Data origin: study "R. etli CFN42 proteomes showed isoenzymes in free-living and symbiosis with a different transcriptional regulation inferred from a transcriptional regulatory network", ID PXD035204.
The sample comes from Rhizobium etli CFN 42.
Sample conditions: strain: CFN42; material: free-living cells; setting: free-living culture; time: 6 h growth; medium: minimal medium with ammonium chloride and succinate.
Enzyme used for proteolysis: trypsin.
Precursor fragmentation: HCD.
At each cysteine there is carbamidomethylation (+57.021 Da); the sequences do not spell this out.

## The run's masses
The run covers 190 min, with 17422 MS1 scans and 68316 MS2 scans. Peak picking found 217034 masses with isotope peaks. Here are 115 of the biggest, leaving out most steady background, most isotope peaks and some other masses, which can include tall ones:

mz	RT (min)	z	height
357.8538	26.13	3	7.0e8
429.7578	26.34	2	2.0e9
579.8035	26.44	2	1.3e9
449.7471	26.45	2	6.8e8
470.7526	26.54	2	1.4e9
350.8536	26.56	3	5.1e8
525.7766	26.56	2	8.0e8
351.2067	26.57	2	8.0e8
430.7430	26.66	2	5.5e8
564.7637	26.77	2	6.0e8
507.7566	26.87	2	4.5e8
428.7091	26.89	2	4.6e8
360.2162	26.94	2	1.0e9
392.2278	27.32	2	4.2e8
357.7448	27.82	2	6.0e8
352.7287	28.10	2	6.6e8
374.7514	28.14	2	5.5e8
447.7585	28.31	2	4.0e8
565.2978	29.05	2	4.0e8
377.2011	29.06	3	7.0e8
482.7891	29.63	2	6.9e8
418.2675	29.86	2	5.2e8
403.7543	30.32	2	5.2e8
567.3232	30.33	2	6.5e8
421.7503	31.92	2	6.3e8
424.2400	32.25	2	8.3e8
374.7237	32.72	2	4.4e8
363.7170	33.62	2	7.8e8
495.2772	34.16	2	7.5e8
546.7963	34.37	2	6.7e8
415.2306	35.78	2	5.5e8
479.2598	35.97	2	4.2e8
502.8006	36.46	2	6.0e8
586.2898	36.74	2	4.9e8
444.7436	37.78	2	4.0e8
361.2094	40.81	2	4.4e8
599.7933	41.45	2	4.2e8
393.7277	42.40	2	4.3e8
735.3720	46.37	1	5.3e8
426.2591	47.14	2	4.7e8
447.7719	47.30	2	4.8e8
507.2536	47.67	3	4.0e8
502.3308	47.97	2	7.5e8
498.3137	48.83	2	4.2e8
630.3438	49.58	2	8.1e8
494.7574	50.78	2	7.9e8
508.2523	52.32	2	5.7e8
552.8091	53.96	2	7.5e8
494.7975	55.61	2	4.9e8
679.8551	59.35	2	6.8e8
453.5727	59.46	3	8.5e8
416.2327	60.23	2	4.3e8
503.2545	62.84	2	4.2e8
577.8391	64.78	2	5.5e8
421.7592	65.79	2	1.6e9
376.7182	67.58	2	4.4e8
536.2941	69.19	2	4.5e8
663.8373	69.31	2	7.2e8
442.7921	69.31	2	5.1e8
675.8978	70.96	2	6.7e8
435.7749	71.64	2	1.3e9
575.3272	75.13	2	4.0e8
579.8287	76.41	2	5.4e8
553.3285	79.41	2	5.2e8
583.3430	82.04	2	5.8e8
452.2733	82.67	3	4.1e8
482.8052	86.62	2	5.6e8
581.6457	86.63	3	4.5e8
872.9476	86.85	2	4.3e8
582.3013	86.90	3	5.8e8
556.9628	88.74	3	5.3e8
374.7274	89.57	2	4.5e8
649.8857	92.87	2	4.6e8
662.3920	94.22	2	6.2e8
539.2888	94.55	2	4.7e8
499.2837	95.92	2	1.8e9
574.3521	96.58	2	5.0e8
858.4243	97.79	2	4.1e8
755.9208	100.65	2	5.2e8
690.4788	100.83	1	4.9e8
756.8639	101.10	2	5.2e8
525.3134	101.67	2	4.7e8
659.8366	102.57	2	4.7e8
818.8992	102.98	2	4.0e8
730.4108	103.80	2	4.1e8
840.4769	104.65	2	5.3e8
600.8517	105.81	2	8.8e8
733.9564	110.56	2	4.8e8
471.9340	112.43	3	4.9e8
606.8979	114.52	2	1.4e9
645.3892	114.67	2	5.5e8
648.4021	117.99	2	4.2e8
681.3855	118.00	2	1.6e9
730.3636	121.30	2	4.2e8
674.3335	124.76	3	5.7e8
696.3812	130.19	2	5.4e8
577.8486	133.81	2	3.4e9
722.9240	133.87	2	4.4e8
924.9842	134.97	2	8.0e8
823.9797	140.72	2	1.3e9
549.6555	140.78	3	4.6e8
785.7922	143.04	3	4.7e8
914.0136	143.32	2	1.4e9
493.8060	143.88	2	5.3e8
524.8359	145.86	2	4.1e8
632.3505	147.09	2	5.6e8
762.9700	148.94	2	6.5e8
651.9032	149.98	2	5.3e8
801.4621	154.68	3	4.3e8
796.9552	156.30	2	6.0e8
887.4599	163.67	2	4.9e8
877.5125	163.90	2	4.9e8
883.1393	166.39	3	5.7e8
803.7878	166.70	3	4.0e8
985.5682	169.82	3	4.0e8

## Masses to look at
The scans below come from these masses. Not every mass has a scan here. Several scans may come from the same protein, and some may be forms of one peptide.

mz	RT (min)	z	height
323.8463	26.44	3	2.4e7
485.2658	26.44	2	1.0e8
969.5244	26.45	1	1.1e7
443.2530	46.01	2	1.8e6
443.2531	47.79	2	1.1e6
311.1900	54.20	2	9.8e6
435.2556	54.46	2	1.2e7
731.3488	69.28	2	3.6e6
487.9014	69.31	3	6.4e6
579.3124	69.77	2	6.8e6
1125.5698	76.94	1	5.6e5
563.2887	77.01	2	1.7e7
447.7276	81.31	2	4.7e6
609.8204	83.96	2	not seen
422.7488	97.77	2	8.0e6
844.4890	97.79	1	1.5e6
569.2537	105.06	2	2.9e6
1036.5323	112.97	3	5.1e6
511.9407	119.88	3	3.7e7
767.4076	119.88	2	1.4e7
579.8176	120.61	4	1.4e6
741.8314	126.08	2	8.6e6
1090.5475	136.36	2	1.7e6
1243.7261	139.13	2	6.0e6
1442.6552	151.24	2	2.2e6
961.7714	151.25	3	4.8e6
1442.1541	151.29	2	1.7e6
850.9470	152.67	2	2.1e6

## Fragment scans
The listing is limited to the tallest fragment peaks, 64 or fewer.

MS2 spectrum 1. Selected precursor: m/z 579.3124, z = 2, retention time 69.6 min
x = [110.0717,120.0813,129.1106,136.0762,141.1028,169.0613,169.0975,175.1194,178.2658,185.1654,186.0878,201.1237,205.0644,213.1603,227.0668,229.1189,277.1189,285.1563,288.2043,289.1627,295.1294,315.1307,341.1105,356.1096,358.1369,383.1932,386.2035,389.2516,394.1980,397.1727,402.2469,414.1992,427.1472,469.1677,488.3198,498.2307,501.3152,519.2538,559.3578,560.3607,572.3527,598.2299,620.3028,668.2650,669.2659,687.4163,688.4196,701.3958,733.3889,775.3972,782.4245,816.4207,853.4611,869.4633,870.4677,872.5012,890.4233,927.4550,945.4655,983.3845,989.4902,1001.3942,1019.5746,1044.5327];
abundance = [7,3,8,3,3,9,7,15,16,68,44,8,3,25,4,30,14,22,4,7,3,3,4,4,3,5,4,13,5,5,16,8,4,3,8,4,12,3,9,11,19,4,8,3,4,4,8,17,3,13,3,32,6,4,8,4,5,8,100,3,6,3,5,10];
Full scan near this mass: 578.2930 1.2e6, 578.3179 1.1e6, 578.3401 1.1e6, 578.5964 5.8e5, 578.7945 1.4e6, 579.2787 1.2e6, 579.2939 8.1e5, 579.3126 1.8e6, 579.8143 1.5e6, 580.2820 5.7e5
Peptide call: LVEDEAVINR
How sure: secure, 99%
Next best: none found
From: Dihydroorotate dehydrogenase (quinone) (pyrD, Q2KCS8)
Fragment annotation:
* 175.1194 = y1
* 185.1654 = a2
* 201.1237 = VE-CO internal
* 213.1603 = b2
* 229.1189 = VE internal
* 289.1627 = y2
* 402.2469 = y3
* 501.3152 = y4
* 572.3527 = y5
* 701.3958 = y6
* 816.4207 = y7
* 869.4633 = b8
* 927.4550 = y8-H2O
* 945.4655 = y8
* 1044.5327 = y9

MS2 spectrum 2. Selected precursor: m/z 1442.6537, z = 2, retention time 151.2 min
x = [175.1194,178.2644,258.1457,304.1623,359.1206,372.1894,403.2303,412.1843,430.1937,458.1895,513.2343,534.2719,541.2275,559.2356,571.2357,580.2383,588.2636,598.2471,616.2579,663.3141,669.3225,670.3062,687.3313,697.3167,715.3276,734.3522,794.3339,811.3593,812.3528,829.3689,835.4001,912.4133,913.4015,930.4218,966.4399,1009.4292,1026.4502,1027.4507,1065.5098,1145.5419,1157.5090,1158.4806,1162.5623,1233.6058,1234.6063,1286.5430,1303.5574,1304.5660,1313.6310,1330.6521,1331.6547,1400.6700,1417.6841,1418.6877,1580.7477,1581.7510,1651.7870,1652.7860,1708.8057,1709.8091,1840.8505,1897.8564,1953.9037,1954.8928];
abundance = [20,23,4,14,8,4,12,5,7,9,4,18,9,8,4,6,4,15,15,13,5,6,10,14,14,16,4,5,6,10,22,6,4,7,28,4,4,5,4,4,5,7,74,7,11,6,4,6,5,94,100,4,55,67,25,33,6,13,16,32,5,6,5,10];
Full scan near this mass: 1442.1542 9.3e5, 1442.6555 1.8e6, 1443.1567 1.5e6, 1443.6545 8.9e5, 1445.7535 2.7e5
Peptide call: VGEGDTGVNTGGMGAYSPAPVMTAEMVER picked at isotope +1
How sure: secure, 99%
Next best: none found
From: Phosphoribosylamine--glycine ligase (purD, Q2KBT9)
Fragment annotation:
* 175.1194 = y1
* 258.1457 = a3
* 304.1623 = y2
* 359.1206 = GEGD internal
* 372.1894 = TGVN internal
* 403.2303 = y3
* 430.1937 = a5
* 458.1895 = b5
* 534.2719 = y4
* 541.2275 = b6-H2O
* 559.2356 = b6
* 588.2636 = a7
* 598.2471 = b7-H2O
* 616.2579 = b7
* 663.3141 = y5
* 687.3313 = a8
* 697.3167 = b8-H2O
* 715.3276 = b8
* 734.3522 = y6
* 811.3593 = b9-H2O
* 829.3689 = b9
* 835.4001 = y7
* 912.4133 = b10-H2O
* 930.4218 = b10
* 966.4399 = y8
* 1026.4502 = b12-H2O
* 1027.4507 = b12-H2O iso1
* 1065.5098 = y9
* 1145.5419 = y10-NH3
* 1158.4806 = b13-NH3
* 1162.5623 = y10
* 1233.6058 = y11
* 1234.6063 = y11 iso1
* 1286.5430 = b15-NH3
* 1303.5574 = b15
* 1304.5660 = b15 iso1
* 1313.6310 = y12-NH3
* 1330.6521 = y12
* 1331.6547 = y12 iso1
* 1400.6700 = y13-NH3
* 1417.6841 = y13
* 1418.6877 = y13 iso1
* 1580.7477 = y14
* 1581.7510 = y14 iso1
* 1651.7870 = y15
* 1652.7860 = y15 iso1
* 1708.8057 = y16
* 1709.8091 = y16 iso1
* 1953.9037 = y19
* 1954.8928 = y19 iso1

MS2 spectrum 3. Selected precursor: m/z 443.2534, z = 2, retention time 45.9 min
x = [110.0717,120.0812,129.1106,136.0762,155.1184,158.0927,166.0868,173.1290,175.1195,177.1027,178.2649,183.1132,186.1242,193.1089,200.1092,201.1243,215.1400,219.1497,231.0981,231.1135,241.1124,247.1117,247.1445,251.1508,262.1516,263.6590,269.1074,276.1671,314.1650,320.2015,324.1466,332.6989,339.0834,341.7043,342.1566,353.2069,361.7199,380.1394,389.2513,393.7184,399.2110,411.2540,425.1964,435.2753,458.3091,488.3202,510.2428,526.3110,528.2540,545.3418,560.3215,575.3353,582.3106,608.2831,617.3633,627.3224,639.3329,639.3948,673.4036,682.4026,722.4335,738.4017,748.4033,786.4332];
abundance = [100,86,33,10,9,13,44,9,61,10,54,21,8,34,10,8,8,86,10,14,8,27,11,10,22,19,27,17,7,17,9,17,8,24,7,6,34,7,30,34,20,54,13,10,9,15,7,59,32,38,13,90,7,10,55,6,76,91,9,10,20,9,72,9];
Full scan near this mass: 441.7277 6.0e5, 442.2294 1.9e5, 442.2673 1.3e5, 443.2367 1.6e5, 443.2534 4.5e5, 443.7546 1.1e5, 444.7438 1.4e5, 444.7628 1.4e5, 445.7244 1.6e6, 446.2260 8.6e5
Peptide call: VM[Oxidation]LHLTR
How sure: secure, 99%
Next best: none found
From: Uncharacterized protein (NXC12_CH03714, A0AAN1EL87)
Fragment annotation:
* 110.0717 = immonium H
* 158.0927 = y1-NH3
* 175.1195 = y1
* 183.1132 = b2-CH4SO
* 247.1117 = b2
* 263.6590 = y4 2+
* 276.1671 = y2
* 320.2015 = y5 2+
* 361.7199 = y6-CH4SO 2+
* 389.2513 = y3
* 393.7184 = y6 2+
* 411.2540 = precursor-CH4SO 2+
* 526.3110 = y4
* 639.3948 = y5
* 722.4335 = y6-CH4SO
* 786.4332 = y6
Probable co-eluting peptide: GFHSVALR, charge 2, m/z 443.75; its peaks: b3 342.1566, y4 458.3091, b5 528.2540, y5 545.3418, y6 682.4026

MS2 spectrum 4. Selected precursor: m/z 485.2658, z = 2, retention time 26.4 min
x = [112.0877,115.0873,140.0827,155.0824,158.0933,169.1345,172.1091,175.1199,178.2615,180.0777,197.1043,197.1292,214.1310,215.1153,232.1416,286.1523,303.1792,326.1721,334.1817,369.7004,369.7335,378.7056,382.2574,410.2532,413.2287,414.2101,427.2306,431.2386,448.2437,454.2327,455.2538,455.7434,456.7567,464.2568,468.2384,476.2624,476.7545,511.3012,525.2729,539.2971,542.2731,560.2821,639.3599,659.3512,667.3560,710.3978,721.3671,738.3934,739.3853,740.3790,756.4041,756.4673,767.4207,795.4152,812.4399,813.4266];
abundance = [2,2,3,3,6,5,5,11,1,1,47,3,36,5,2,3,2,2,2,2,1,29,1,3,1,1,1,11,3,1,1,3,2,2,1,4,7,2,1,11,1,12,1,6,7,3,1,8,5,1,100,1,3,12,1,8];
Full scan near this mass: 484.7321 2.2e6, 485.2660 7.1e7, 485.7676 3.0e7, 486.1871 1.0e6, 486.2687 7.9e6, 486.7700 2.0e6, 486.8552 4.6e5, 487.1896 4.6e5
Peptide call: GRPVEQAGR
How sure: secure, 99%
Next best: none found
From: Uncharacterized protein (NXC12_CH03714, A0AAN1EL87)
Fragment annotation:
* 112.0877 = immonium R-NH3
* 158.0933 = y1-NH3
* 169.1345 = PV-CO internal
* 175.1199 = y1
* 197.1043 = b2-NH3
* 197.1292 = PV internal
* 214.1310 = b2
* 215.1153 = y2-NH3
* 232.1416 = y2
* 286.1523 = y3-NH3
* 303.1792 = y3
* 326.1721 = PVE internal
* 334.1817 = b6 2+
* 369.7004 = b7 2+
* 378.7056 = y7 2+
* 382.2574 = a4
* 410.2532 = b4
* 413.2287 = y4-H2O
* 414.2101 = y4-NH3
* 431.2386 = y4
* 448.2437 = y8-NH3 2+
* 454.2327 = PVEQ internal
* 456.7567 = y8 2+
* 476.2624 = precursor-H2O 2+
* 476.7545 = precursor-NH3 2+
* 511.3012 = a5
* 525.2729 = PVEQA internal
* 539.2971 = b5
* 542.2731 = y5-H2O
* 560.2821 = y5
* 639.3599 = a6
* 659.3512 = y6
* 667.3560 = b6
* 710.3978 = a7
* 721.3671 = b7-NH3
* 738.3934 = b7
* 756.4041 = y7
* 767.4207 = a8
* 795.4152 = b8

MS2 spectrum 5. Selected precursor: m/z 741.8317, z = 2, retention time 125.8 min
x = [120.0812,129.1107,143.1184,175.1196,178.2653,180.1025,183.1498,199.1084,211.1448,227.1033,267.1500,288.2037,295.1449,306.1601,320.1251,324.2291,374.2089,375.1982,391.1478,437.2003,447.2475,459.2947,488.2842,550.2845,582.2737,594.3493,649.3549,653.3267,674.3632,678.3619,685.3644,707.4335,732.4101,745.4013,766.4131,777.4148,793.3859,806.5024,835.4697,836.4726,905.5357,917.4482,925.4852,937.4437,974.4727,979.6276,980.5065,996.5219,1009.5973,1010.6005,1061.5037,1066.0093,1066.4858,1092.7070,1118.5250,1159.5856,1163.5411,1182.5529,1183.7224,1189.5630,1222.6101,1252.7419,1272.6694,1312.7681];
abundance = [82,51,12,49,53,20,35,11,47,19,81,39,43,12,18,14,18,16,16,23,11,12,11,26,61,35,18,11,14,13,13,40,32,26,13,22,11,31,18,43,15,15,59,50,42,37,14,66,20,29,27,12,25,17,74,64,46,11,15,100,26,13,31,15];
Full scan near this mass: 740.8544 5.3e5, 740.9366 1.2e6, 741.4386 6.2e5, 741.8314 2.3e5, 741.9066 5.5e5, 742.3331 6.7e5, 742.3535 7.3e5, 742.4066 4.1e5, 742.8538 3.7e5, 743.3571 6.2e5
Peptide call: FGDPECQVLMMR
How sure: secure, 99%
Next best: none found
From: Phosphoribosylamine--glycine ligase (purD, Q2KBT9)
Fragment annotation:
* 120.0812 = immonium F
* 175.1196 = y1
* 306.1601 = y2
* 320.1251 = b3
* 437.2003 = y3
* 550.2845 = y4
* 582.2737 = y9 2+
* 649.3549 = y5
* 777.4148 = y6
* 937.4437 = y7
* 1066.4858 = y8
* 1163.5411 = y9
Probable co-eluting peptide: FFAGSGGDAWIAER, charge 2, m/z 742.35; its peaks: b2 295.1449, y3 375.1982, y4 488.2842, y5 674.3632, y6 745.4013, y8 917.4482, y9 974.4727, y10 1061.5037, y11 1118.5250, y12 1189.5630

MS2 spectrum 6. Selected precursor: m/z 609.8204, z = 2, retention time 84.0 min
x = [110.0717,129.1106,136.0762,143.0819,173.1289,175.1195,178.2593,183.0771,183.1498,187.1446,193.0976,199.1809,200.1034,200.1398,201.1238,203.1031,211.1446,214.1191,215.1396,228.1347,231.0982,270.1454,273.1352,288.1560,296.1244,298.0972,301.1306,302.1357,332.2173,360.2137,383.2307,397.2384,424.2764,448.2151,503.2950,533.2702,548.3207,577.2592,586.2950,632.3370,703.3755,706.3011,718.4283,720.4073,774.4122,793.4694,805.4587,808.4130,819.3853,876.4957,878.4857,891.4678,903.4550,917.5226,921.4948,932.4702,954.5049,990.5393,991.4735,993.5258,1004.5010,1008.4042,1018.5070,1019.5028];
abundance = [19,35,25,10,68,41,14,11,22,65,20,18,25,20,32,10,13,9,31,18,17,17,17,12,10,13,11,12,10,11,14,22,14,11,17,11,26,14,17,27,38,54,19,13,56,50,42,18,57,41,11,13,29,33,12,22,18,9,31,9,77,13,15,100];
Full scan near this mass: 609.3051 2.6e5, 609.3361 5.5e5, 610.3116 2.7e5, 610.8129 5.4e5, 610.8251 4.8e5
Peptide call: TLTEAAESLGAR
How sure: secure, 99%
Next best: none found
From: Probable ABC transporter, permease protein (RHE_CH02892, Q2K676)
Fragment annotation:
* 175.1195 = y1
* 187.1446 = a2
* 215.1396 = b2
* 302.1357 = TEA internal
* 503.2950 = y5
* 632.3370 = y6
* 703.3755 = y7
* 774.4122 = y8
* 903.4550 = y9
* 1004.5010 = y10
Probable co-eluting peptide: SISLIEESGER, charge 2, m/z 610.31; its peaks: b2 201.1238, b3 288.1560, y4 448.2151, y5 577.2592, y6 706.3011, y7 819.3853, y8 932.4702, y9 1019.5028

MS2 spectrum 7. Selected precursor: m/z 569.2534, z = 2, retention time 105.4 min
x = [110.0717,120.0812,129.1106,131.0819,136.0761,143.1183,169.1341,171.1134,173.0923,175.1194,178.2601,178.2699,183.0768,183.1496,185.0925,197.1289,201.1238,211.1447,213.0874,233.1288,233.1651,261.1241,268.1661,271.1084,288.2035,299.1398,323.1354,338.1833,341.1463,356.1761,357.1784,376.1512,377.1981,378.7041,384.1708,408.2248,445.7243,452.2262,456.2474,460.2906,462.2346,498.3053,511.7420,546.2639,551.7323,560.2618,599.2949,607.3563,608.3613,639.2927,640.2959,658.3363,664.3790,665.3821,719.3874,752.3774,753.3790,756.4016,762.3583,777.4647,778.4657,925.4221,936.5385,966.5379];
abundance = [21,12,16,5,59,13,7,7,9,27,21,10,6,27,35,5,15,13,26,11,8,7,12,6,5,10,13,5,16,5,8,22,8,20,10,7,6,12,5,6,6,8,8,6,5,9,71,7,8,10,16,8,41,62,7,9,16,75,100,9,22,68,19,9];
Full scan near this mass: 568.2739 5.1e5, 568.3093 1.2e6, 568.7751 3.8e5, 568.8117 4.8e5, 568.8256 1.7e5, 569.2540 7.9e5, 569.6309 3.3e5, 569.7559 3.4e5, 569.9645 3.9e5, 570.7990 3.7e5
Peptide call: DPYYFNYR
How sure: secure, 99%
Next best: none found
From: Probable dipeptide ABC transporter, substrate-binding protein (RHE_CH00221, Q2KDP1)
Fragment annotation:
* 120.0812 = immonium F
* 136.0761 = immonium Y
* 175.1194 = y1
* 185.0925 = a2
* 213.0874 = b2
* 338.1833 = y2
* 376.1512 = b3
* 452.2262 = y3
* 511.7420 = y7 2+
* 599.2949 = y4
* 762.3583 = y5
* 925.4221 = y6
Probable co-eluting peptide: EAGTIGFATLR, charge 2, m/z 568.31; its peaks: y2 288.2035, y4 460.2906, y5 607.3563, y6 664.3790, y7 777.4647

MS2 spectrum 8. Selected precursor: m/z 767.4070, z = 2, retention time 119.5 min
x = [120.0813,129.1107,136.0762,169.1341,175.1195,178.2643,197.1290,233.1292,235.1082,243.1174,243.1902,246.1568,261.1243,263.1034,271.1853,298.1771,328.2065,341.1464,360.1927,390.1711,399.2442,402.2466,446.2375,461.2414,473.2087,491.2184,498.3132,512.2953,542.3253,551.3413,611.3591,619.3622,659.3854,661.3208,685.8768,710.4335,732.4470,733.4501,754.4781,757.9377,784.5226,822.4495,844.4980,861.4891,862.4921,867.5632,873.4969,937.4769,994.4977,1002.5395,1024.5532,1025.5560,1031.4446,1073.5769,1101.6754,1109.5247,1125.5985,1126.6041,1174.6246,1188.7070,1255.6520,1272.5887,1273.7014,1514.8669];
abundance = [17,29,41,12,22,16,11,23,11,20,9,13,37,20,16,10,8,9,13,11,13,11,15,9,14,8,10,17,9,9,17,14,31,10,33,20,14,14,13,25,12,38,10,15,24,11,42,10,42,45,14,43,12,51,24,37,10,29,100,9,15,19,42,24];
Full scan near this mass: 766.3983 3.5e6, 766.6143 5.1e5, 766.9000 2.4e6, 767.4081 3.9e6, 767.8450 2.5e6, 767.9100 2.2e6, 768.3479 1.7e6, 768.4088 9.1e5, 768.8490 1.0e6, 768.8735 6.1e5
Peptide call: YPVTAEYVVSHLR
How sure: secure, 99%
Next best: none found
From: Uncharacterized protein (NXC12_CH03714, A0AAN1EL87)
Fragment annotation:
* 136.0762 = immonium Y
* 169.1341 = PV-CO internal
* 175.1195 = y1
* 197.1290 = PV internal
* 233.1292 = a2
* 261.1243 = b2
* 298.1771 = PVT internal
* 360.1927 = b3
* 461.2414 = b4
* 512.2953 = y4
* 611.3591 = y5
* 661.3208 = b6
* 685.8768 = y12 2+
* 710.4335 = y6
* 873.4969 = y7
* 1002.5395 = y8
* 1073.5769 = y9
* 1174.6246 = y10
* 1273.7014 = y11

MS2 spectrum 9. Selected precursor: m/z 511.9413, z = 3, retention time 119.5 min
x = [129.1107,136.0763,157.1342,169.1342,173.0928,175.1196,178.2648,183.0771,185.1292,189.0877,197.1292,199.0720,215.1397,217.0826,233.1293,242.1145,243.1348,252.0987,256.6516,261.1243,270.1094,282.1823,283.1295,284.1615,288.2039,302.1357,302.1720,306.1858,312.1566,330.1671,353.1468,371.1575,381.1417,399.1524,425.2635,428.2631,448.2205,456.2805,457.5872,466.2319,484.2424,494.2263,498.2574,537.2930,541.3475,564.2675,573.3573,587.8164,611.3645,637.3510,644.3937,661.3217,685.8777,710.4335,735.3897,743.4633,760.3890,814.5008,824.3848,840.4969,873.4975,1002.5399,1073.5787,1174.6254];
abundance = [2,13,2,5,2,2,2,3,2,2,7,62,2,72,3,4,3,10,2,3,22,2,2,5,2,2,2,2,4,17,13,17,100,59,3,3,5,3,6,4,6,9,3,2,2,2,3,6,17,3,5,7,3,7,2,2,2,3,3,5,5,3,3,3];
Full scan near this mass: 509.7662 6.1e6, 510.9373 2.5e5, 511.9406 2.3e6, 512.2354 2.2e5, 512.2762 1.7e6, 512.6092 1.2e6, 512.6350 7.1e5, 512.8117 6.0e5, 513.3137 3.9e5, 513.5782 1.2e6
Same neutral mass as scan 8, in a different charge state and at about the same time. Recurring here: scan 8's y1, y5, y6, y7, y8, y9, y10 and y12 2+.
Peptide call: YPVTAEYVVSHLR
How sure: secure, 99%
Next best: none found
From: Uncharacterized protein (NXC12_CH03714, A0AAN1EL87)
Fragment annotation:
* 136.0763 = immonium Y
* 175.1196 = y1
* 233.1293 = a2
* 256.6516 = y4 2+
* 261.1243 = b2
* 288.2039 = y2
* 306.1858 = y5 2+
* 425.2635 = y3
* 457.5872 = y12 3+
* 537.2930 = y9 2+
* 587.8164 = y10 2+
* 611.3645 = y5
* 637.3510 = y11 2+
* 661.3217 = b6
* 685.8777 = y12 2+
* 710.4335 = y6
* 824.3848 = b7
* 873.4975 = y7
* 1002.5399 = y8
* 1073.5787 = y9
* 1174.6254 = y10

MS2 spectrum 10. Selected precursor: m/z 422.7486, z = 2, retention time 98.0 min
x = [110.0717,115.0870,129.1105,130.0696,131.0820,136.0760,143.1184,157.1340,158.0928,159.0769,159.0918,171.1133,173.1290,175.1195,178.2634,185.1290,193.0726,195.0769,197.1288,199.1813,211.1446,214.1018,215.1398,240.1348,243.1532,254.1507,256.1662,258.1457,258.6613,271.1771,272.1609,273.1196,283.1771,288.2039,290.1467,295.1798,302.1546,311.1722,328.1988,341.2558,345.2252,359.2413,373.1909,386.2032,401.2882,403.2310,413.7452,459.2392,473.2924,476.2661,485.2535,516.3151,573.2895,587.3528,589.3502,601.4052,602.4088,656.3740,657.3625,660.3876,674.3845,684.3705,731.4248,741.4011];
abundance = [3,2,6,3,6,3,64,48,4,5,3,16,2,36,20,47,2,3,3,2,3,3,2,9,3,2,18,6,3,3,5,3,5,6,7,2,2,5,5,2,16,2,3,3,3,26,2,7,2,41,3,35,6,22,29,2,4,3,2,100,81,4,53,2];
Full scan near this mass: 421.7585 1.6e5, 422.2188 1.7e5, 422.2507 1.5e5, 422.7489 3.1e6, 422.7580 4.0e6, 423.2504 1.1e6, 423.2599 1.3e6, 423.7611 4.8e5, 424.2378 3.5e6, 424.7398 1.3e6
Peptide call: GLSALLDR
How sure: secure, 99%
Next best: none found
From: Dihydroorotate dehydrogenase (quinone) (pyrD, Q2KCS8)
Fragment annotation:
* 143.1184 = a2
* 158.0928 = y1-NH3
* 171.1133 = b2
* 175.1195 = y1
* 240.1348 = b3-H2O
* 254.1507 = LSA-H2O internal
* 258.1457 = b3
* 258.6613 = y4 2+
* 272.1609 = LSA internal
* 273.1196 = y2-NH3
* 290.1467 = y2
* 311.1722 = b4-H2O
* 386.2032 = y3-NH3
* 403.2310 = y3
* 413.7452 = precursor-H2O 2+
* 516.3151 = y4
* 587.3528 = y5
* 656.3740 = y6-H2O
* 657.3625 = y6-NH3
* 674.3845 = y6

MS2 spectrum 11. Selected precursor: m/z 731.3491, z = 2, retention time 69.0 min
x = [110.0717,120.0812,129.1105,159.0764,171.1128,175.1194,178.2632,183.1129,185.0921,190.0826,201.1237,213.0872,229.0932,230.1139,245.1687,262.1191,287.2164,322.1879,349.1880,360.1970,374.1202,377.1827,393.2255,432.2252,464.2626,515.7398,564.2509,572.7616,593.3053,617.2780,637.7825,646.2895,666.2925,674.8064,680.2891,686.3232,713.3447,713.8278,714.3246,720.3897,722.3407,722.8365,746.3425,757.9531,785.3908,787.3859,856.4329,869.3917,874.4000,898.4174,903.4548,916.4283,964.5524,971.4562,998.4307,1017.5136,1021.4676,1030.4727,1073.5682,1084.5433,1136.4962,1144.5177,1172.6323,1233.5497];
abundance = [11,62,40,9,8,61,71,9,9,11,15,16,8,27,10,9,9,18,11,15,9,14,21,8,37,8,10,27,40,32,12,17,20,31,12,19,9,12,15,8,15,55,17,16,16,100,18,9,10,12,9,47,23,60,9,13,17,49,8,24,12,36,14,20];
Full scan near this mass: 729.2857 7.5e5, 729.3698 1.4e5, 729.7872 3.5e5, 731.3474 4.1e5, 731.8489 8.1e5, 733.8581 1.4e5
Peptide call: LGFNNEGHEAAFR
How sure: secure, 99%
Next best: none found
From: Dihydroorotate dehydrogenase (quinone) (pyrD, Q2KCS8)
Fragment annotation:
* 110.0717 = immonium H
* 120.0812 = immonium F
* 171.1128 = b2
* 175.1194 = y1
* 229.0932 = NN internal
* 262.1191 = FN internal
* 322.1879 = y2
* 393.2255 = y3
* 432.2252 = b4
* 464.2626 = y4
* 515.7398 = y9 2+
* 564.2509 = y10-NH3 2+
* 572.7616 = y10 2+
* 593.3053 = y5
* 637.7825 = y11-NH3 2+
* 646.2895 = y11 2+
* 666.2925 = y12-NH3 2+
* 674.8064 = y12 2+
* 713.3447 = y6-NH3
* 714.3246 = b7-H2O
* 722.3407 = precursor-H2O 2+
* 722.8365 = precursor-NH3 2+
* 787.3859 = y7
* 869.3917 = b8
* 898.4174 = y8-H2O
* 916.4283 = y8
* 998.4307 = b9
* 1030.4727 = y9
* 1144.5177 = y10
Probable co-eluting peptide: SAAFLDAVSGTHER, charge 2, m/z 730.86; its peaks: b2 159.0764, b3 230.1139, b4 377.1827, y6 686.3232, y7 785.3908, y8 856.4329, y9 971.4562, y10 1084.5433

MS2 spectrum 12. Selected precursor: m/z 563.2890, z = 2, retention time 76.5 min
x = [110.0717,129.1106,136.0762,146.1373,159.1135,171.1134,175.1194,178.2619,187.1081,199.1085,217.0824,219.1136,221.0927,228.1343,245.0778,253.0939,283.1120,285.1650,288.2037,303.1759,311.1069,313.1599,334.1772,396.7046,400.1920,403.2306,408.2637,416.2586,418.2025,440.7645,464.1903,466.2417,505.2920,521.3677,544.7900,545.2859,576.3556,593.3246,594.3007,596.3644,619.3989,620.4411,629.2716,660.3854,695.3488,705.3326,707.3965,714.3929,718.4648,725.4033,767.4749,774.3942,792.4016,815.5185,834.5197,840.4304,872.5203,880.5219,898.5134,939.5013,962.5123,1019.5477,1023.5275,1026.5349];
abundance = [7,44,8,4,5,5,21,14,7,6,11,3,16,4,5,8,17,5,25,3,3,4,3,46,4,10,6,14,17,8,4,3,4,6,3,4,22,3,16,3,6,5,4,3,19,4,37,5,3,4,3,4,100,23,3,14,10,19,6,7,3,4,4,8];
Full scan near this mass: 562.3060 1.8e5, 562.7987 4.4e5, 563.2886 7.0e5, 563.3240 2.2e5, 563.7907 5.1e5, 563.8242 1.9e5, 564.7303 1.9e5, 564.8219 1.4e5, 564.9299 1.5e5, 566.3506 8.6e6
Peptide call: YGIPTGAYQR
How sure: secure, 99%
Next best: none found
From: Phosphoribosylamine--glycine ligase (purD, Q2KBT9)
Fragment annotation:
* 136.0762 = immonium Y
* 175.1194 = y1
* 221.0927 = b2
* 285.1650 = y2-H2O
* 303.1759 = y2
* 334.1772 = b3
* 396.7046 = y7 2+
* 466.2417 = y3
* 594.3007 = y5
* 695.3488 = y6
* 774.3942 = y7-H2O
* 792.4016 = y7
* 962.5123 = y9

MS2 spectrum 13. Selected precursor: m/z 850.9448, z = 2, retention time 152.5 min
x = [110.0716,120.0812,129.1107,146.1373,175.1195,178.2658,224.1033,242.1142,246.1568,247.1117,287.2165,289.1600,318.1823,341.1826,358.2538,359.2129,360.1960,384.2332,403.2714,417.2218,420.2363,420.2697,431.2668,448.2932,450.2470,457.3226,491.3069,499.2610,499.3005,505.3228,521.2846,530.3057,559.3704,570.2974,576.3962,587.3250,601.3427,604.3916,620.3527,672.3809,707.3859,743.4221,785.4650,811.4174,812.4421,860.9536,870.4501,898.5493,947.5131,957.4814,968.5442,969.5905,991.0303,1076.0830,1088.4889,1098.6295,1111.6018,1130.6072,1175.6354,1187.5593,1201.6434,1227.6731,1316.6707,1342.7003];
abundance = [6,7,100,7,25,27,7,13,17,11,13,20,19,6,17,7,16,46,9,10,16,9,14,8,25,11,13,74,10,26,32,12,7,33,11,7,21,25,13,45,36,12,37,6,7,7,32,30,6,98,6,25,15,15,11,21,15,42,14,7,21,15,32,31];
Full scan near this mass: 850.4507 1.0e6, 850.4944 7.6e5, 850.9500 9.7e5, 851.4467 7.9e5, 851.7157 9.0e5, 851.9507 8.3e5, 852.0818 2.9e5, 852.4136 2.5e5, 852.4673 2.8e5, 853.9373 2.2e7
Peptide call: GTTVDEEALIAALQNR
How sure: secure, 99%
Next best: none found
From: Probable D-2-hydroxyacid dehydrogensase protein (RHE_PC00143, Q2K1I6)
Fragment annotation:
* 175.1195 = y1
* 242.1142 = b3-H2O
* 289.1600 = y2
* 341.1826 = b4-H2O
* 417.2218 = y3
* 530.3057 = y4
* 601.3427 = y5
* 672.3809 = y6
* 785.4650 = y7
* 898.5493 = y8
* 969.5905 = y9
* 1098.6295 = y10
* 1227.6731 = y11
* 1342.7003 = y12

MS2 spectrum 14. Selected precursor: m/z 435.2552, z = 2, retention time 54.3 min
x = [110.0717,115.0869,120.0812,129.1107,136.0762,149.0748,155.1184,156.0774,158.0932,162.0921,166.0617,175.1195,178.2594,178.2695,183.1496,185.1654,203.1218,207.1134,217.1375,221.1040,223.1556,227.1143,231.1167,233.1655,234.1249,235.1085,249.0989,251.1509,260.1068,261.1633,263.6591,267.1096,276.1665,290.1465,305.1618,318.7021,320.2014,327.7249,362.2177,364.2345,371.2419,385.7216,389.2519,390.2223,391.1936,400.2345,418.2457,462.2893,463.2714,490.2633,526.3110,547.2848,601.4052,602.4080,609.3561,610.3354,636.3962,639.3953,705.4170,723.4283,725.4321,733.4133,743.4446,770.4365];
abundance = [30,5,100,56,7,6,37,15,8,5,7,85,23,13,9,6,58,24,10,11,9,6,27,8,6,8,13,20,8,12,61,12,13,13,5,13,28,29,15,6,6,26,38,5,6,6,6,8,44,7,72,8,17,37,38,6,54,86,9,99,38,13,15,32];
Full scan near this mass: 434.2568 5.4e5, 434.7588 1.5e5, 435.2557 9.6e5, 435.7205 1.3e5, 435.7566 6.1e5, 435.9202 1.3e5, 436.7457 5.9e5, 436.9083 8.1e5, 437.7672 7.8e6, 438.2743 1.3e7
Compared with scan 3, the neutral mass is about 16.00 Da lighter. The peaks in common include scan 3's y1, y2, y3, y4, y4 2+, y5 and y5 2+. Shifted by that mass, divided by the ion's charge: scan 3's b2 to 231.1167, y6 to 770.4365, y6 2+ to 385.7216.
Peptide call: VMLHLTR
How sure: secure, 99%
Next best: none found
From: Uncharacterized protein (NXC12_CH03714, A0AAN1EL87)
Fragment annotation:
* 110.0717 = immonium H
* 158.0932 = y1-NH3
* 175.1195 = y1
* 203.1218 = a2
* 231.1167 = b2
* 263.6591 = y4 2+
* 276.1665 = y2
* 320.2014 = y5 2+
* 364.2345 = LHL internal
* 371.2419 = y3-H2O
* 385.7216 = y6 2+
* 389.2519 = y3
* 526.3110 = y4
* 639.3953 = y5
* 770.4365 = y6

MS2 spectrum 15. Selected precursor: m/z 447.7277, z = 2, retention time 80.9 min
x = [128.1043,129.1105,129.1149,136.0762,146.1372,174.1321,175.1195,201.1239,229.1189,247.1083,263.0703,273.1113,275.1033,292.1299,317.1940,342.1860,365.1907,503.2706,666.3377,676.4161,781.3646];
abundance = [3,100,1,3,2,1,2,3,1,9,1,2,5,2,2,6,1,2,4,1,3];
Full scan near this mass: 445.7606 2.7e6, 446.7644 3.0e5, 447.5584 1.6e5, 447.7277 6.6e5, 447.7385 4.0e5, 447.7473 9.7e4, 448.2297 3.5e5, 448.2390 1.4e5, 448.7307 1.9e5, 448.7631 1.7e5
Peptide call: LDYWAAR
How sure: probable, 90%
Next best: none found
From: Dihydroorotate dehydrogenase (quinone) (pyrD, Q2KCS8)
Fragment annotation:
* 129.1149 = immonium R
* 136.0762 = immonium Y
* 175.1195 = y1
* 201.1239 = a2
* 229.1189 = b2
* 317.1940 = y3
* 503.2706 = y4
* 666.3377 = y5
* 781.3646 = y6

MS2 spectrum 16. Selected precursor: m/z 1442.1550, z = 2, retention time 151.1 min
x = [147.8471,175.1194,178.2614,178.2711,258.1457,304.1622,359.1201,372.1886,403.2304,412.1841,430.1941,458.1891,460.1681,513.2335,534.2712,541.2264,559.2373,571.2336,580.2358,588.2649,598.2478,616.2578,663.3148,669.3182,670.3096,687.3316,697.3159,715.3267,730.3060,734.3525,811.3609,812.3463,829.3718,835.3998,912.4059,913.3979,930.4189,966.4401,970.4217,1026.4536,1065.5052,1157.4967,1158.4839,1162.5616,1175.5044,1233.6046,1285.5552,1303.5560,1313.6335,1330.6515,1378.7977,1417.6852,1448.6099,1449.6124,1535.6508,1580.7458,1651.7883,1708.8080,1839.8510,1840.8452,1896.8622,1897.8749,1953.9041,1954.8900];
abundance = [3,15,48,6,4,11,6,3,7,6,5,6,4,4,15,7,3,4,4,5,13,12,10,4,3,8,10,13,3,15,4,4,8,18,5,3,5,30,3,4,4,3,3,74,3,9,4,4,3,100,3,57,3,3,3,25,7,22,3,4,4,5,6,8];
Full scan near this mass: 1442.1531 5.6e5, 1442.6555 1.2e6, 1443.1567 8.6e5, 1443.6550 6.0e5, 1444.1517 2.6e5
Peptide call: VGEGDTGVNTGGMGAYSPAPVMTAEMVER
How sure: secure, 99%
Next best: none found
From: Phosphoribosylamine--glycine ligase (purD, Q2KBT9)
Fragment annotation:
* 175.1194 = y1
* 258.1457 = a3
* 304.1622 = y2
* 359.1201 = GEGD internal
* 372.1886 = TGVN internal
* 403.2304 = y3
* 430.1941 = a5
* 458.1891 = b5
* 534.2712 = y4
* 541.2264 = b6-H2O
* 559.2373 = b6
* 588.2649 = a7
* 598.2478 = b7-H2O
* 616.2578 = b7
* 663.3148 = y5
* 687.3316 = a8
* 697.3159 = b8-H2O
* 715.3267 = b8
* 734.3525 = y6
* 811.3609 = b9-H2O
* 812.3463 = b9-NH3
* 829.3718 = b9
* 835.3998 = y7
* 912.4059 = b10-H2O
* 913.3979 = b10-NH3
* 930.4189 = b10
* 966.4401 = y8
* 970.4217 = b11-NH3
* 1026.4536 = b12-H2O
* 1065.5052 = y9
* 1157.4967 = b13-H2O
* 1158.4839 = b13-NH3
* 1162.5616 = y10
* 1175.5044 = b13
* 1233.6046 = y11
* 1285.5552 = b15-H2O
* 1303.5560 = b15
* 1313.6335 = y12-NH3
* 1330.6515 = y12
* 1417.6852 = y13
* 1448.6099 = b16-H2O
* 1449.6124 = b16-H2O iso1
* 1535.6508 = b17-H2O
* 1580.7458 = y14
* 1651.7883 = y15
* 1708.8080 = y16
* 1839.8510 = y17
* 1840.8452 = y17 iso1
* 1896.8622 = y18
* 1897.8749 = y18 iso1
* 1953.9041 = y19

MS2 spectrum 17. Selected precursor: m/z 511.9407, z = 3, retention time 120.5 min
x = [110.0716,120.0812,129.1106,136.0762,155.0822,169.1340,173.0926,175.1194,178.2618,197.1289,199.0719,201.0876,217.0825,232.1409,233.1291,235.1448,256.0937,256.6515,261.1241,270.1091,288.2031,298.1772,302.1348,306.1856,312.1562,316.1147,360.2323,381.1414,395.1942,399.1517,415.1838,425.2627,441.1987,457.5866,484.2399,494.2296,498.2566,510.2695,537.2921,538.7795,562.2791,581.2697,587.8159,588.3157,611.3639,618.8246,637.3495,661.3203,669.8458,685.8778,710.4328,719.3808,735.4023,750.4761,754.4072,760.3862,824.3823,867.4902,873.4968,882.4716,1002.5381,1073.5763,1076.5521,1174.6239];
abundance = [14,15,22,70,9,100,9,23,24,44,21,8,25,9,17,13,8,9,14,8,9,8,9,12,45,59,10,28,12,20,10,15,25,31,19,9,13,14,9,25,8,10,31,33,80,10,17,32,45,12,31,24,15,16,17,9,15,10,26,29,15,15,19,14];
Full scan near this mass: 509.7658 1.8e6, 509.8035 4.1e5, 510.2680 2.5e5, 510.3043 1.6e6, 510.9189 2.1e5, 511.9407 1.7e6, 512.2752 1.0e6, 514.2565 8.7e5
Same neutral mass as scan 8, in a different charge state. Shared peaks include scan 8's y1, y5, y6, y7, y8, y9, y10 and y12 2+.
Peptide call: YPVTAEYVVSHLR
How sure: secure, 99%
Next best: none found
From: Uncharacterized protein (NXC12_CH03714, A0AAN1EL87)
Fragment annotation:
* 110.0716 = immonium H
* 136.0762 = immonium Y
* 175.1194 = y1
* 233.1291 = a2
* 256.6515 = y4 2+
* 261.1241 = b2
* 288.2031 = y2
* 298.1772 = PVT internal
* 302.1348 = TAE internal
* 306.1856 = y5 2+
* 425.2627 = y3
* 457.5866 = y12 3+
* 498.2566 = PVTAE internal
* 537.2921 = y9 2+
* 587.8159 = y10 2+
* 588.3157 = y10 2+ iso1
* 611.3639 = y5
* 637.3495 = y11 2+
* 661.3203 = b6
* 685.8778 = y12 2+
* 710.4328 = y6
* 824.3823 = b7
* 873.4968 = y7
* 1002.5381 = y8
* 1073.5763 = y9
* 1174.6239 = y10

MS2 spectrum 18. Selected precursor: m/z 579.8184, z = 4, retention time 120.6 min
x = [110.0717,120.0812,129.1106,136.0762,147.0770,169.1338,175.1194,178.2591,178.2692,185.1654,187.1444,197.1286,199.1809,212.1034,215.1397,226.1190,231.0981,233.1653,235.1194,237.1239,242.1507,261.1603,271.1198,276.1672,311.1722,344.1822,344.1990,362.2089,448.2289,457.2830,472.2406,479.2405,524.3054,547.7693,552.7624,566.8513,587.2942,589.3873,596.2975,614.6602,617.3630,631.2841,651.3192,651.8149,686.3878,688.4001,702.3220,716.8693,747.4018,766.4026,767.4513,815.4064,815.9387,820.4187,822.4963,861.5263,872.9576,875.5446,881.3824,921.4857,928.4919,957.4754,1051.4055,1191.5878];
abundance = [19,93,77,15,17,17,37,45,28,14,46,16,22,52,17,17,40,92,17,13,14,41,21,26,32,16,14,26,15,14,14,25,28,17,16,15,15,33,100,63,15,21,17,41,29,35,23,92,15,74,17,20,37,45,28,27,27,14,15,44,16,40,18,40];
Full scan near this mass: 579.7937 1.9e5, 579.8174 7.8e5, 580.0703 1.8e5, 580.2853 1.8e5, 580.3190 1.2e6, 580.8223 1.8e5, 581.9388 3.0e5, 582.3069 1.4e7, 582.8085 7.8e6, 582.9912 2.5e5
Peptide call: FLTLPNVVLQPHHGSGTIETR
How sure: secure, 99%
Next best: none found
From: Probable D-2-hydroxyacid dehydrogensase protein (RHE_PC00143, Q2K1I6)
Fragment annotation:
* 110.0717 = immonium H
* 120.0812 = immonium F
* 175.1194 = y1
* 187.1444 = LT-CO internal
* 197.1286 = LT-H2O internal
* 212.1034 = PN internal
* 215.1397 = LT internal
* 226.1190 = QP internal
* 231.0981 = ET internal
* 233.1653 = a2
* 235.1194 = PH internal
* 242.1507 = LQ internal
* 261.1603 = b2
* 276.1672 = y2
* 311.1722 = PNV internal
* 344.1822 = TIE internal
* 344.1990 = b3-H2O
* 362.2089 = b3
* 457.2830 = b4-H2O
* 479.2405 = y9 2+
* 547.7693 = y10 2+
* 587.2942 = y11-H2O 2+
* 596.2975 = y11 2+
* 614.6602 = y17 3+
* 651.3192 = y12-H2O 2+
* 651.8149 = y12-NH3 2+
* 686.3878 = b6
* 716.8693 = y13 2+
* 766.4026 = y14 2+
* 767.4513 = b7-H2O
* 815.9387 = y15 2+
* 820.4187 = y8
* 872.9576 = y16 2+
* 921.4857 = y17 2+
* 957.4754 = y9
* 1191.5878 = y11

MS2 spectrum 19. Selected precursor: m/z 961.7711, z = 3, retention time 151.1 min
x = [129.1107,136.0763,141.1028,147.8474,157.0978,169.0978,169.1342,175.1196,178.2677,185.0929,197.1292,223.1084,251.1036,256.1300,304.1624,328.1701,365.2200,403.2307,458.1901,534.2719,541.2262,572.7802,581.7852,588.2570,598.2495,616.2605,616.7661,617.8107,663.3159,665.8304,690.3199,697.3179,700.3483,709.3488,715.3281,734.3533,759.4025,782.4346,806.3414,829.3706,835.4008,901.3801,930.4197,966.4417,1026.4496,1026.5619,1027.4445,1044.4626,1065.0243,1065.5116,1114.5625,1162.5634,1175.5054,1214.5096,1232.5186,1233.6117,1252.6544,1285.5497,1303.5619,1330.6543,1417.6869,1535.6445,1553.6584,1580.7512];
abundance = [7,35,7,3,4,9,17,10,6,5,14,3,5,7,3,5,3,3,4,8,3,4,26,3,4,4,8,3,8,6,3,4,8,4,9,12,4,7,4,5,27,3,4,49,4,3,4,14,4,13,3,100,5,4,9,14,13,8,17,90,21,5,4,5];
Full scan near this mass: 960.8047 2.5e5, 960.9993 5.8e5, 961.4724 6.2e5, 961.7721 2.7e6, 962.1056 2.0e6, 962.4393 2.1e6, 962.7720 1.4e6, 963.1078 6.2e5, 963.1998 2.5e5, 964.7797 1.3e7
The same neutral mass as scan 16, at another charge and at about the same time. Shared peaks include scan 16's y7, y8, y9, y10, y11, y12, y13 and y14.
Peptide call: VGEGDTGVNTGGMGAYSPAPVMTAEMVER
How sure: secure, 99%
Next best: none found
From: Phosphoribosylamine--glycine ligase (purD, Q2KBT9)
Fragment annotation:
* 136.0763 = immonium Y
* 141.1028 = PA-CO internal
* 157.0978 = b2
* 169.0978 = PA internal
* 169.1342 = PV-CO internal
* 175.1196 = y1
* 185.0929 = SP internal
* 197.1292 = PV internal
* 223.1084 = YS-CO internal
* 251.1036 = YS internal
* 256.1300 = SPA internal
* 304.1624 = y2
* 328.1701 = PVM internal
* 365.2200 = PAPV internal
* 403.2307 = y3
* 458.1901 = b5
* 534.2719 = y4
* 541.2262 = b6-H2O
* 572.7802 = y10-H2O 2+
* 581.7852 = y10 2+
* 598.2495 = b7-H2O
* 616.2605 = b7
* 663.3159 = y5
* 665.8304 = y12 2+
* 697.3179 = b8-H2O
* 700.3483 = y13-H2O 2+
* 709.3488 = y13 2+
* 715.3281 = b8
* 734.3533 = y6
* 829.3706 = b9
* 835.4008 = y7
* 930.4197 = b10
* 966.4417 = y8
* 1026.4496 = b12-H2O
* 1027.4445 = b12-NH3
* 1044.4626 = b12
* 1065.5116 = y9
* 1162.5634 = y10
* 1175.5054 = b13
* 1214.5096 = b14-H2O
* 1232.5186 = b14
* 1233.6117 = y11
* 1285.5497 = b15-H2O
* 1303.5619 = b15
* 1330.6543 = y12
* 1417.6869 = y13
* 1535.6445 = b17-H2O
* 1553.6584 = b17
* 1580.7512 = y14

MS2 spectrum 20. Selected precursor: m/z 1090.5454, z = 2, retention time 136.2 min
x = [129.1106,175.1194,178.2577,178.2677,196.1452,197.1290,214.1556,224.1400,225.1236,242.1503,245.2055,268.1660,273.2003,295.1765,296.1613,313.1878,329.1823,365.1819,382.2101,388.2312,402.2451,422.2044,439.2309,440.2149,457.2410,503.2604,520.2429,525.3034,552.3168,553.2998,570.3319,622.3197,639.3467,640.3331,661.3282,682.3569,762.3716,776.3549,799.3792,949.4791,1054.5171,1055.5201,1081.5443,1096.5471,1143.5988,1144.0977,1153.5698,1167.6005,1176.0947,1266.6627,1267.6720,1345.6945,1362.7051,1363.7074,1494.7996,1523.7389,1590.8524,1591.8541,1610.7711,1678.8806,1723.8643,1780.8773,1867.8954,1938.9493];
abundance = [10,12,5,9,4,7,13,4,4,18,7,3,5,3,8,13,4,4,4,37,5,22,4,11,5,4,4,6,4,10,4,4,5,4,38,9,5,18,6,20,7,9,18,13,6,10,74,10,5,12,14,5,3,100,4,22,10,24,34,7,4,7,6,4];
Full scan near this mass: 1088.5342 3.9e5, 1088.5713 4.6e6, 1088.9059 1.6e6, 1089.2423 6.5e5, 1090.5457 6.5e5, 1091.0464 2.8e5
Peptide call: unidentified

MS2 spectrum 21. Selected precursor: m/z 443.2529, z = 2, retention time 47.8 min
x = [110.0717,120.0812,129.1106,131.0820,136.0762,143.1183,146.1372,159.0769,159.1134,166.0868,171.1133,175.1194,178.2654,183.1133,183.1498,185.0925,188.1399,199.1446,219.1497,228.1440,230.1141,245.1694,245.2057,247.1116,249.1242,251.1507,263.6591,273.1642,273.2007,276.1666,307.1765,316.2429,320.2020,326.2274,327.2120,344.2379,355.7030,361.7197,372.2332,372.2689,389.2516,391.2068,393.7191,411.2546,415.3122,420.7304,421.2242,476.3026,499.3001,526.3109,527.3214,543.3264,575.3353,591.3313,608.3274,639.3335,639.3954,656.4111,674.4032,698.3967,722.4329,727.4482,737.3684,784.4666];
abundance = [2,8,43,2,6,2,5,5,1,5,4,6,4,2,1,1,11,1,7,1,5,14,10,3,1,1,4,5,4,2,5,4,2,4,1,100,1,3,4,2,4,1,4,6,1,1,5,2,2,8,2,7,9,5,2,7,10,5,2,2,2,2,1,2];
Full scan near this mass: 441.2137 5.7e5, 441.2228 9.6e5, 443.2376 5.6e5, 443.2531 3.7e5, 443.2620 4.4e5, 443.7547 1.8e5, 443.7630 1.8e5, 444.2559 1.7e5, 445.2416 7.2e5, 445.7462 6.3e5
The same precursor as scan 3, but 2 min later. Recurring here: scan 3's y1, y2, y3, y4, y4 2+, y5, y5 2+ and y6 2+.
Peptide call: VM[Oxidation]LHLTR
How sure: probable, 90%
Next best: none found
From: Uncharacterized protein (NXC12_CH03714, A0AAN1EL87)
Fragment annotation:
* 110.0717 = immonium H
* 175.1194 = y1
* 183.1133 = b2-CH4SO
* 247.1116 = b2
* 263.6591 = y4 2+
* 276.1666 = y2
* 320.2020 = y5 2+
* 361.7197 = y6-CH4SO 2+
* 389.2516 = y3
* 393.7191 = y6 2+
* 411.2546 = precursor-CH4SO 2+
* 526.3109 = y4
* 639.3954 = y5
* 722.4329 = y6-CH4SO
Probable co-eluting peptide: TGALTPVAR, charge 2, m/z 443.26; its peaks: b2 159.0769, b3 230.1141, y5 543.3264, y6 656.4111, y7 727.4482, y8 784.4666

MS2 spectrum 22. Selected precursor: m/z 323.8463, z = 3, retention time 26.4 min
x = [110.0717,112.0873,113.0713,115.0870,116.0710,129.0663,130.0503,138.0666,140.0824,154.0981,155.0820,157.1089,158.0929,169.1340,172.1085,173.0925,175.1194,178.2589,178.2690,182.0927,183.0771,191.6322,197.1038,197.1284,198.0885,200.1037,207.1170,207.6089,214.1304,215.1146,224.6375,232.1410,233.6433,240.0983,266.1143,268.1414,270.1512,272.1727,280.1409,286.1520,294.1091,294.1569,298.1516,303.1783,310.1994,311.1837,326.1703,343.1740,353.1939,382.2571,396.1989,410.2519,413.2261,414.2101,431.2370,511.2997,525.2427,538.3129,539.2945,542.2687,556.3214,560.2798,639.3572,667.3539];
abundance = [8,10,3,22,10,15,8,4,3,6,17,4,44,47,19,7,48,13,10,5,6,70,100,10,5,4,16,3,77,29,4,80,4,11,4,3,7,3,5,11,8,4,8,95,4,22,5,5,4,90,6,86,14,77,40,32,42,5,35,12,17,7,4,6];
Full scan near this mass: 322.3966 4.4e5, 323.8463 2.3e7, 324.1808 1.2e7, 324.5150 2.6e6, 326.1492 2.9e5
The same neutral mass as scan 4, at another charge and at about the same time. Shared peaks include that scan's b4, b5, b6, y1, y2, y3, y4 and y5.
Peptide call: GRPVEQAGR
How sure: secure, 99%
Next best: none found
From: Uncharacterized protein (NXC12_CH03714, A0AAN1EL87)
Fragment annotation:
* 112.0873 = immonium R-NH3
* 129.0663 = AG internal
* 157.1089 = y1-H2O
* 158.0929 = y1-NH3
* 169.1340 = PV-CO internal
* 172.1085 = QA-CO internal
* 175.1194 = y1
* 197.1038 = b2-NH3
* 197.1284 = PV internal
* 200.1037 = QA internal
* 207.6089 = y4-NH3 2+
* 214.1304 = b2
* 215.1146 = y2-NH3
* 232.1410 = y2
* 270.1512 = b5 2+
* 286.1520 = y3-NH3
* 294.1569 = b3-NH3
* 303.1783 = y3
* 311.1837 = b3
* 326.1703 = PVE internal
* 382.2571 = a4
* 410.2519 = b4
* 413.2261 = y4-H2O
* 414.2101 = y4-NH3
* 431.2370 = y4
* 511.2997 = a5
* 539.2945 = b5
* 542.2687 = y5-H2O
* 560.2798 = y5
* 639.3572 = a6
* 667.3539 = b6

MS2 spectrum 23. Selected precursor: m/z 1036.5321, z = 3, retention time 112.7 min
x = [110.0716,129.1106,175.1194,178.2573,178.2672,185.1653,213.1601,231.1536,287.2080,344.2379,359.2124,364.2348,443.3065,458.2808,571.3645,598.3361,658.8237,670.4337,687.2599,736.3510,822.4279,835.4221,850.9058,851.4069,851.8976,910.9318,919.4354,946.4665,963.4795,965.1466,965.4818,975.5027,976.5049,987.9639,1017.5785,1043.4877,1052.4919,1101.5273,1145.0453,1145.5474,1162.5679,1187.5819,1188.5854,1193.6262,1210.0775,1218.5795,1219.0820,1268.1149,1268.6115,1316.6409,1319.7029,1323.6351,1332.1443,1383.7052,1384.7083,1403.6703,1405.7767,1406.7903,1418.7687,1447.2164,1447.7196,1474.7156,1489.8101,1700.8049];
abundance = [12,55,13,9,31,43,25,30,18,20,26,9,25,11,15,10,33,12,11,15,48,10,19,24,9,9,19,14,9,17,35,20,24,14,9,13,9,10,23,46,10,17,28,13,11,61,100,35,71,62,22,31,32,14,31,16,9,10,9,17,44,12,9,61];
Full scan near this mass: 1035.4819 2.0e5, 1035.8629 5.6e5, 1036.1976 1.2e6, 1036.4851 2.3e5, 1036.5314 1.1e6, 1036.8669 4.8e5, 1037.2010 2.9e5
Peptide call: no peptide assigned

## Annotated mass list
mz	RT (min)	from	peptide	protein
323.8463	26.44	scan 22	GRPVEQAGR	Uncharacterized protein (A0AAN1EL87)
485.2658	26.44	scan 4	GRPVEQAGR	Uncharacterized protein (A0AAN1EL87)
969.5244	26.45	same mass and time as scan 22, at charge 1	GRPVEQAGR	Uncharacterized protein (A0AAN1EL87)
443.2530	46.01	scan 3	VM[Oxidation]LHLTR	Uncharacterized protein (A0AAN1EL87)
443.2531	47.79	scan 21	VM[Oxidation]LHLTR	Uncharacterized protein (A0AAN1EL87)
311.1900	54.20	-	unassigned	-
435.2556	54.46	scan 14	VMLHLTR	Uncharacterized protein (A0AAN1EL87)
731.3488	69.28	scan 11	LGFNNEGHEAAFR	pyrD
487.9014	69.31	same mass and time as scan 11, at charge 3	LGFNNEGHEAAFR	pyrD
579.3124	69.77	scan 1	LVEDEAVINR	pyrD
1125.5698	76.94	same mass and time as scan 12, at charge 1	YGIPTGAYQR	purD
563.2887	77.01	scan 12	YGIPTGAYQR	purD
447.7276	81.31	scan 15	LDYWAAR	pyrD
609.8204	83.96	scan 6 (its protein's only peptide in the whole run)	TLTEAAESLGAR	Probable ABC transporter, permease protein (Q2K676) (rests on one peptide)
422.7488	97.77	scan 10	GLSALLDR	pyrD
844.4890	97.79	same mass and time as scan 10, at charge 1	GLSALLDR	pyrD
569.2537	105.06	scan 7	DPYYFNYR	Probable dipeptide ABC transporter, substrate-binding protein (Q2KDP1)
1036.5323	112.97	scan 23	unassigned	-
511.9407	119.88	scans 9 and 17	YPVTAEYVVSHLR	Uncharacterized protein (A0AAN1EL87)
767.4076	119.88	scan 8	YPVTAEYVVSHLR	Uncharacterized protein (A0AAN1EL87)
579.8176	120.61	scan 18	FLTLPNVVLQPHHGSGTIETR	Probable D-2-hydroxyacid dehydrogensase protein (Q2K1I6)
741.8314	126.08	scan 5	FGDPECQVLMMR	purD
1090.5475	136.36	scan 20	unassigned	-
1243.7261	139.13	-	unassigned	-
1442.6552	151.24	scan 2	VGEGDTGVNTGGMGAYSPAPVMTAEMVER picked at isotope +1	purD
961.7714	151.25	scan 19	VGEGDTGVNTGGMGAYSPAPVMTAEMVER	purD
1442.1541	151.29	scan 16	VGEGDTGVNTGGMGAYSPAPVMTAEMVER	purD
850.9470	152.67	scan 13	GTTVDEEALIAALQNR	Probable D-2-hydroxyacid dehydrogensase protein (Q2K1I6)

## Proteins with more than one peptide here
- Scans 1, 10, 11 and 15: 4 peptides of Dihydroorotate dehydrogenase (quinone) (pyrD, Q2KCS8). These scans cover residues 103-125, 333-340 and 354-360 of its 362 residues.
- Scans 2, 5, 12, 16 and 19: 3 peptides of Phosphoribosylamine--glycine ligase (purD, Q2KBT9). These scans cover residues 113-122, 215-243 and 287-298 of its 427 residues.
- Scans 3, 4, 8, 9, 14, 17, 21 and 22: 3 peptides of Uncharacterized protein (NXC12_CH03714, A0AAN1EL87). These scans cover residues 31-59 of its 93 residues.
- Scans 13 and 18: 2 peptides of Probable D-2-hydroxyacid dehydrogensase protein (RHE_PC00143, Q2K1I6). These scans cover residues 217-232 and 252-272 of its 297 residues.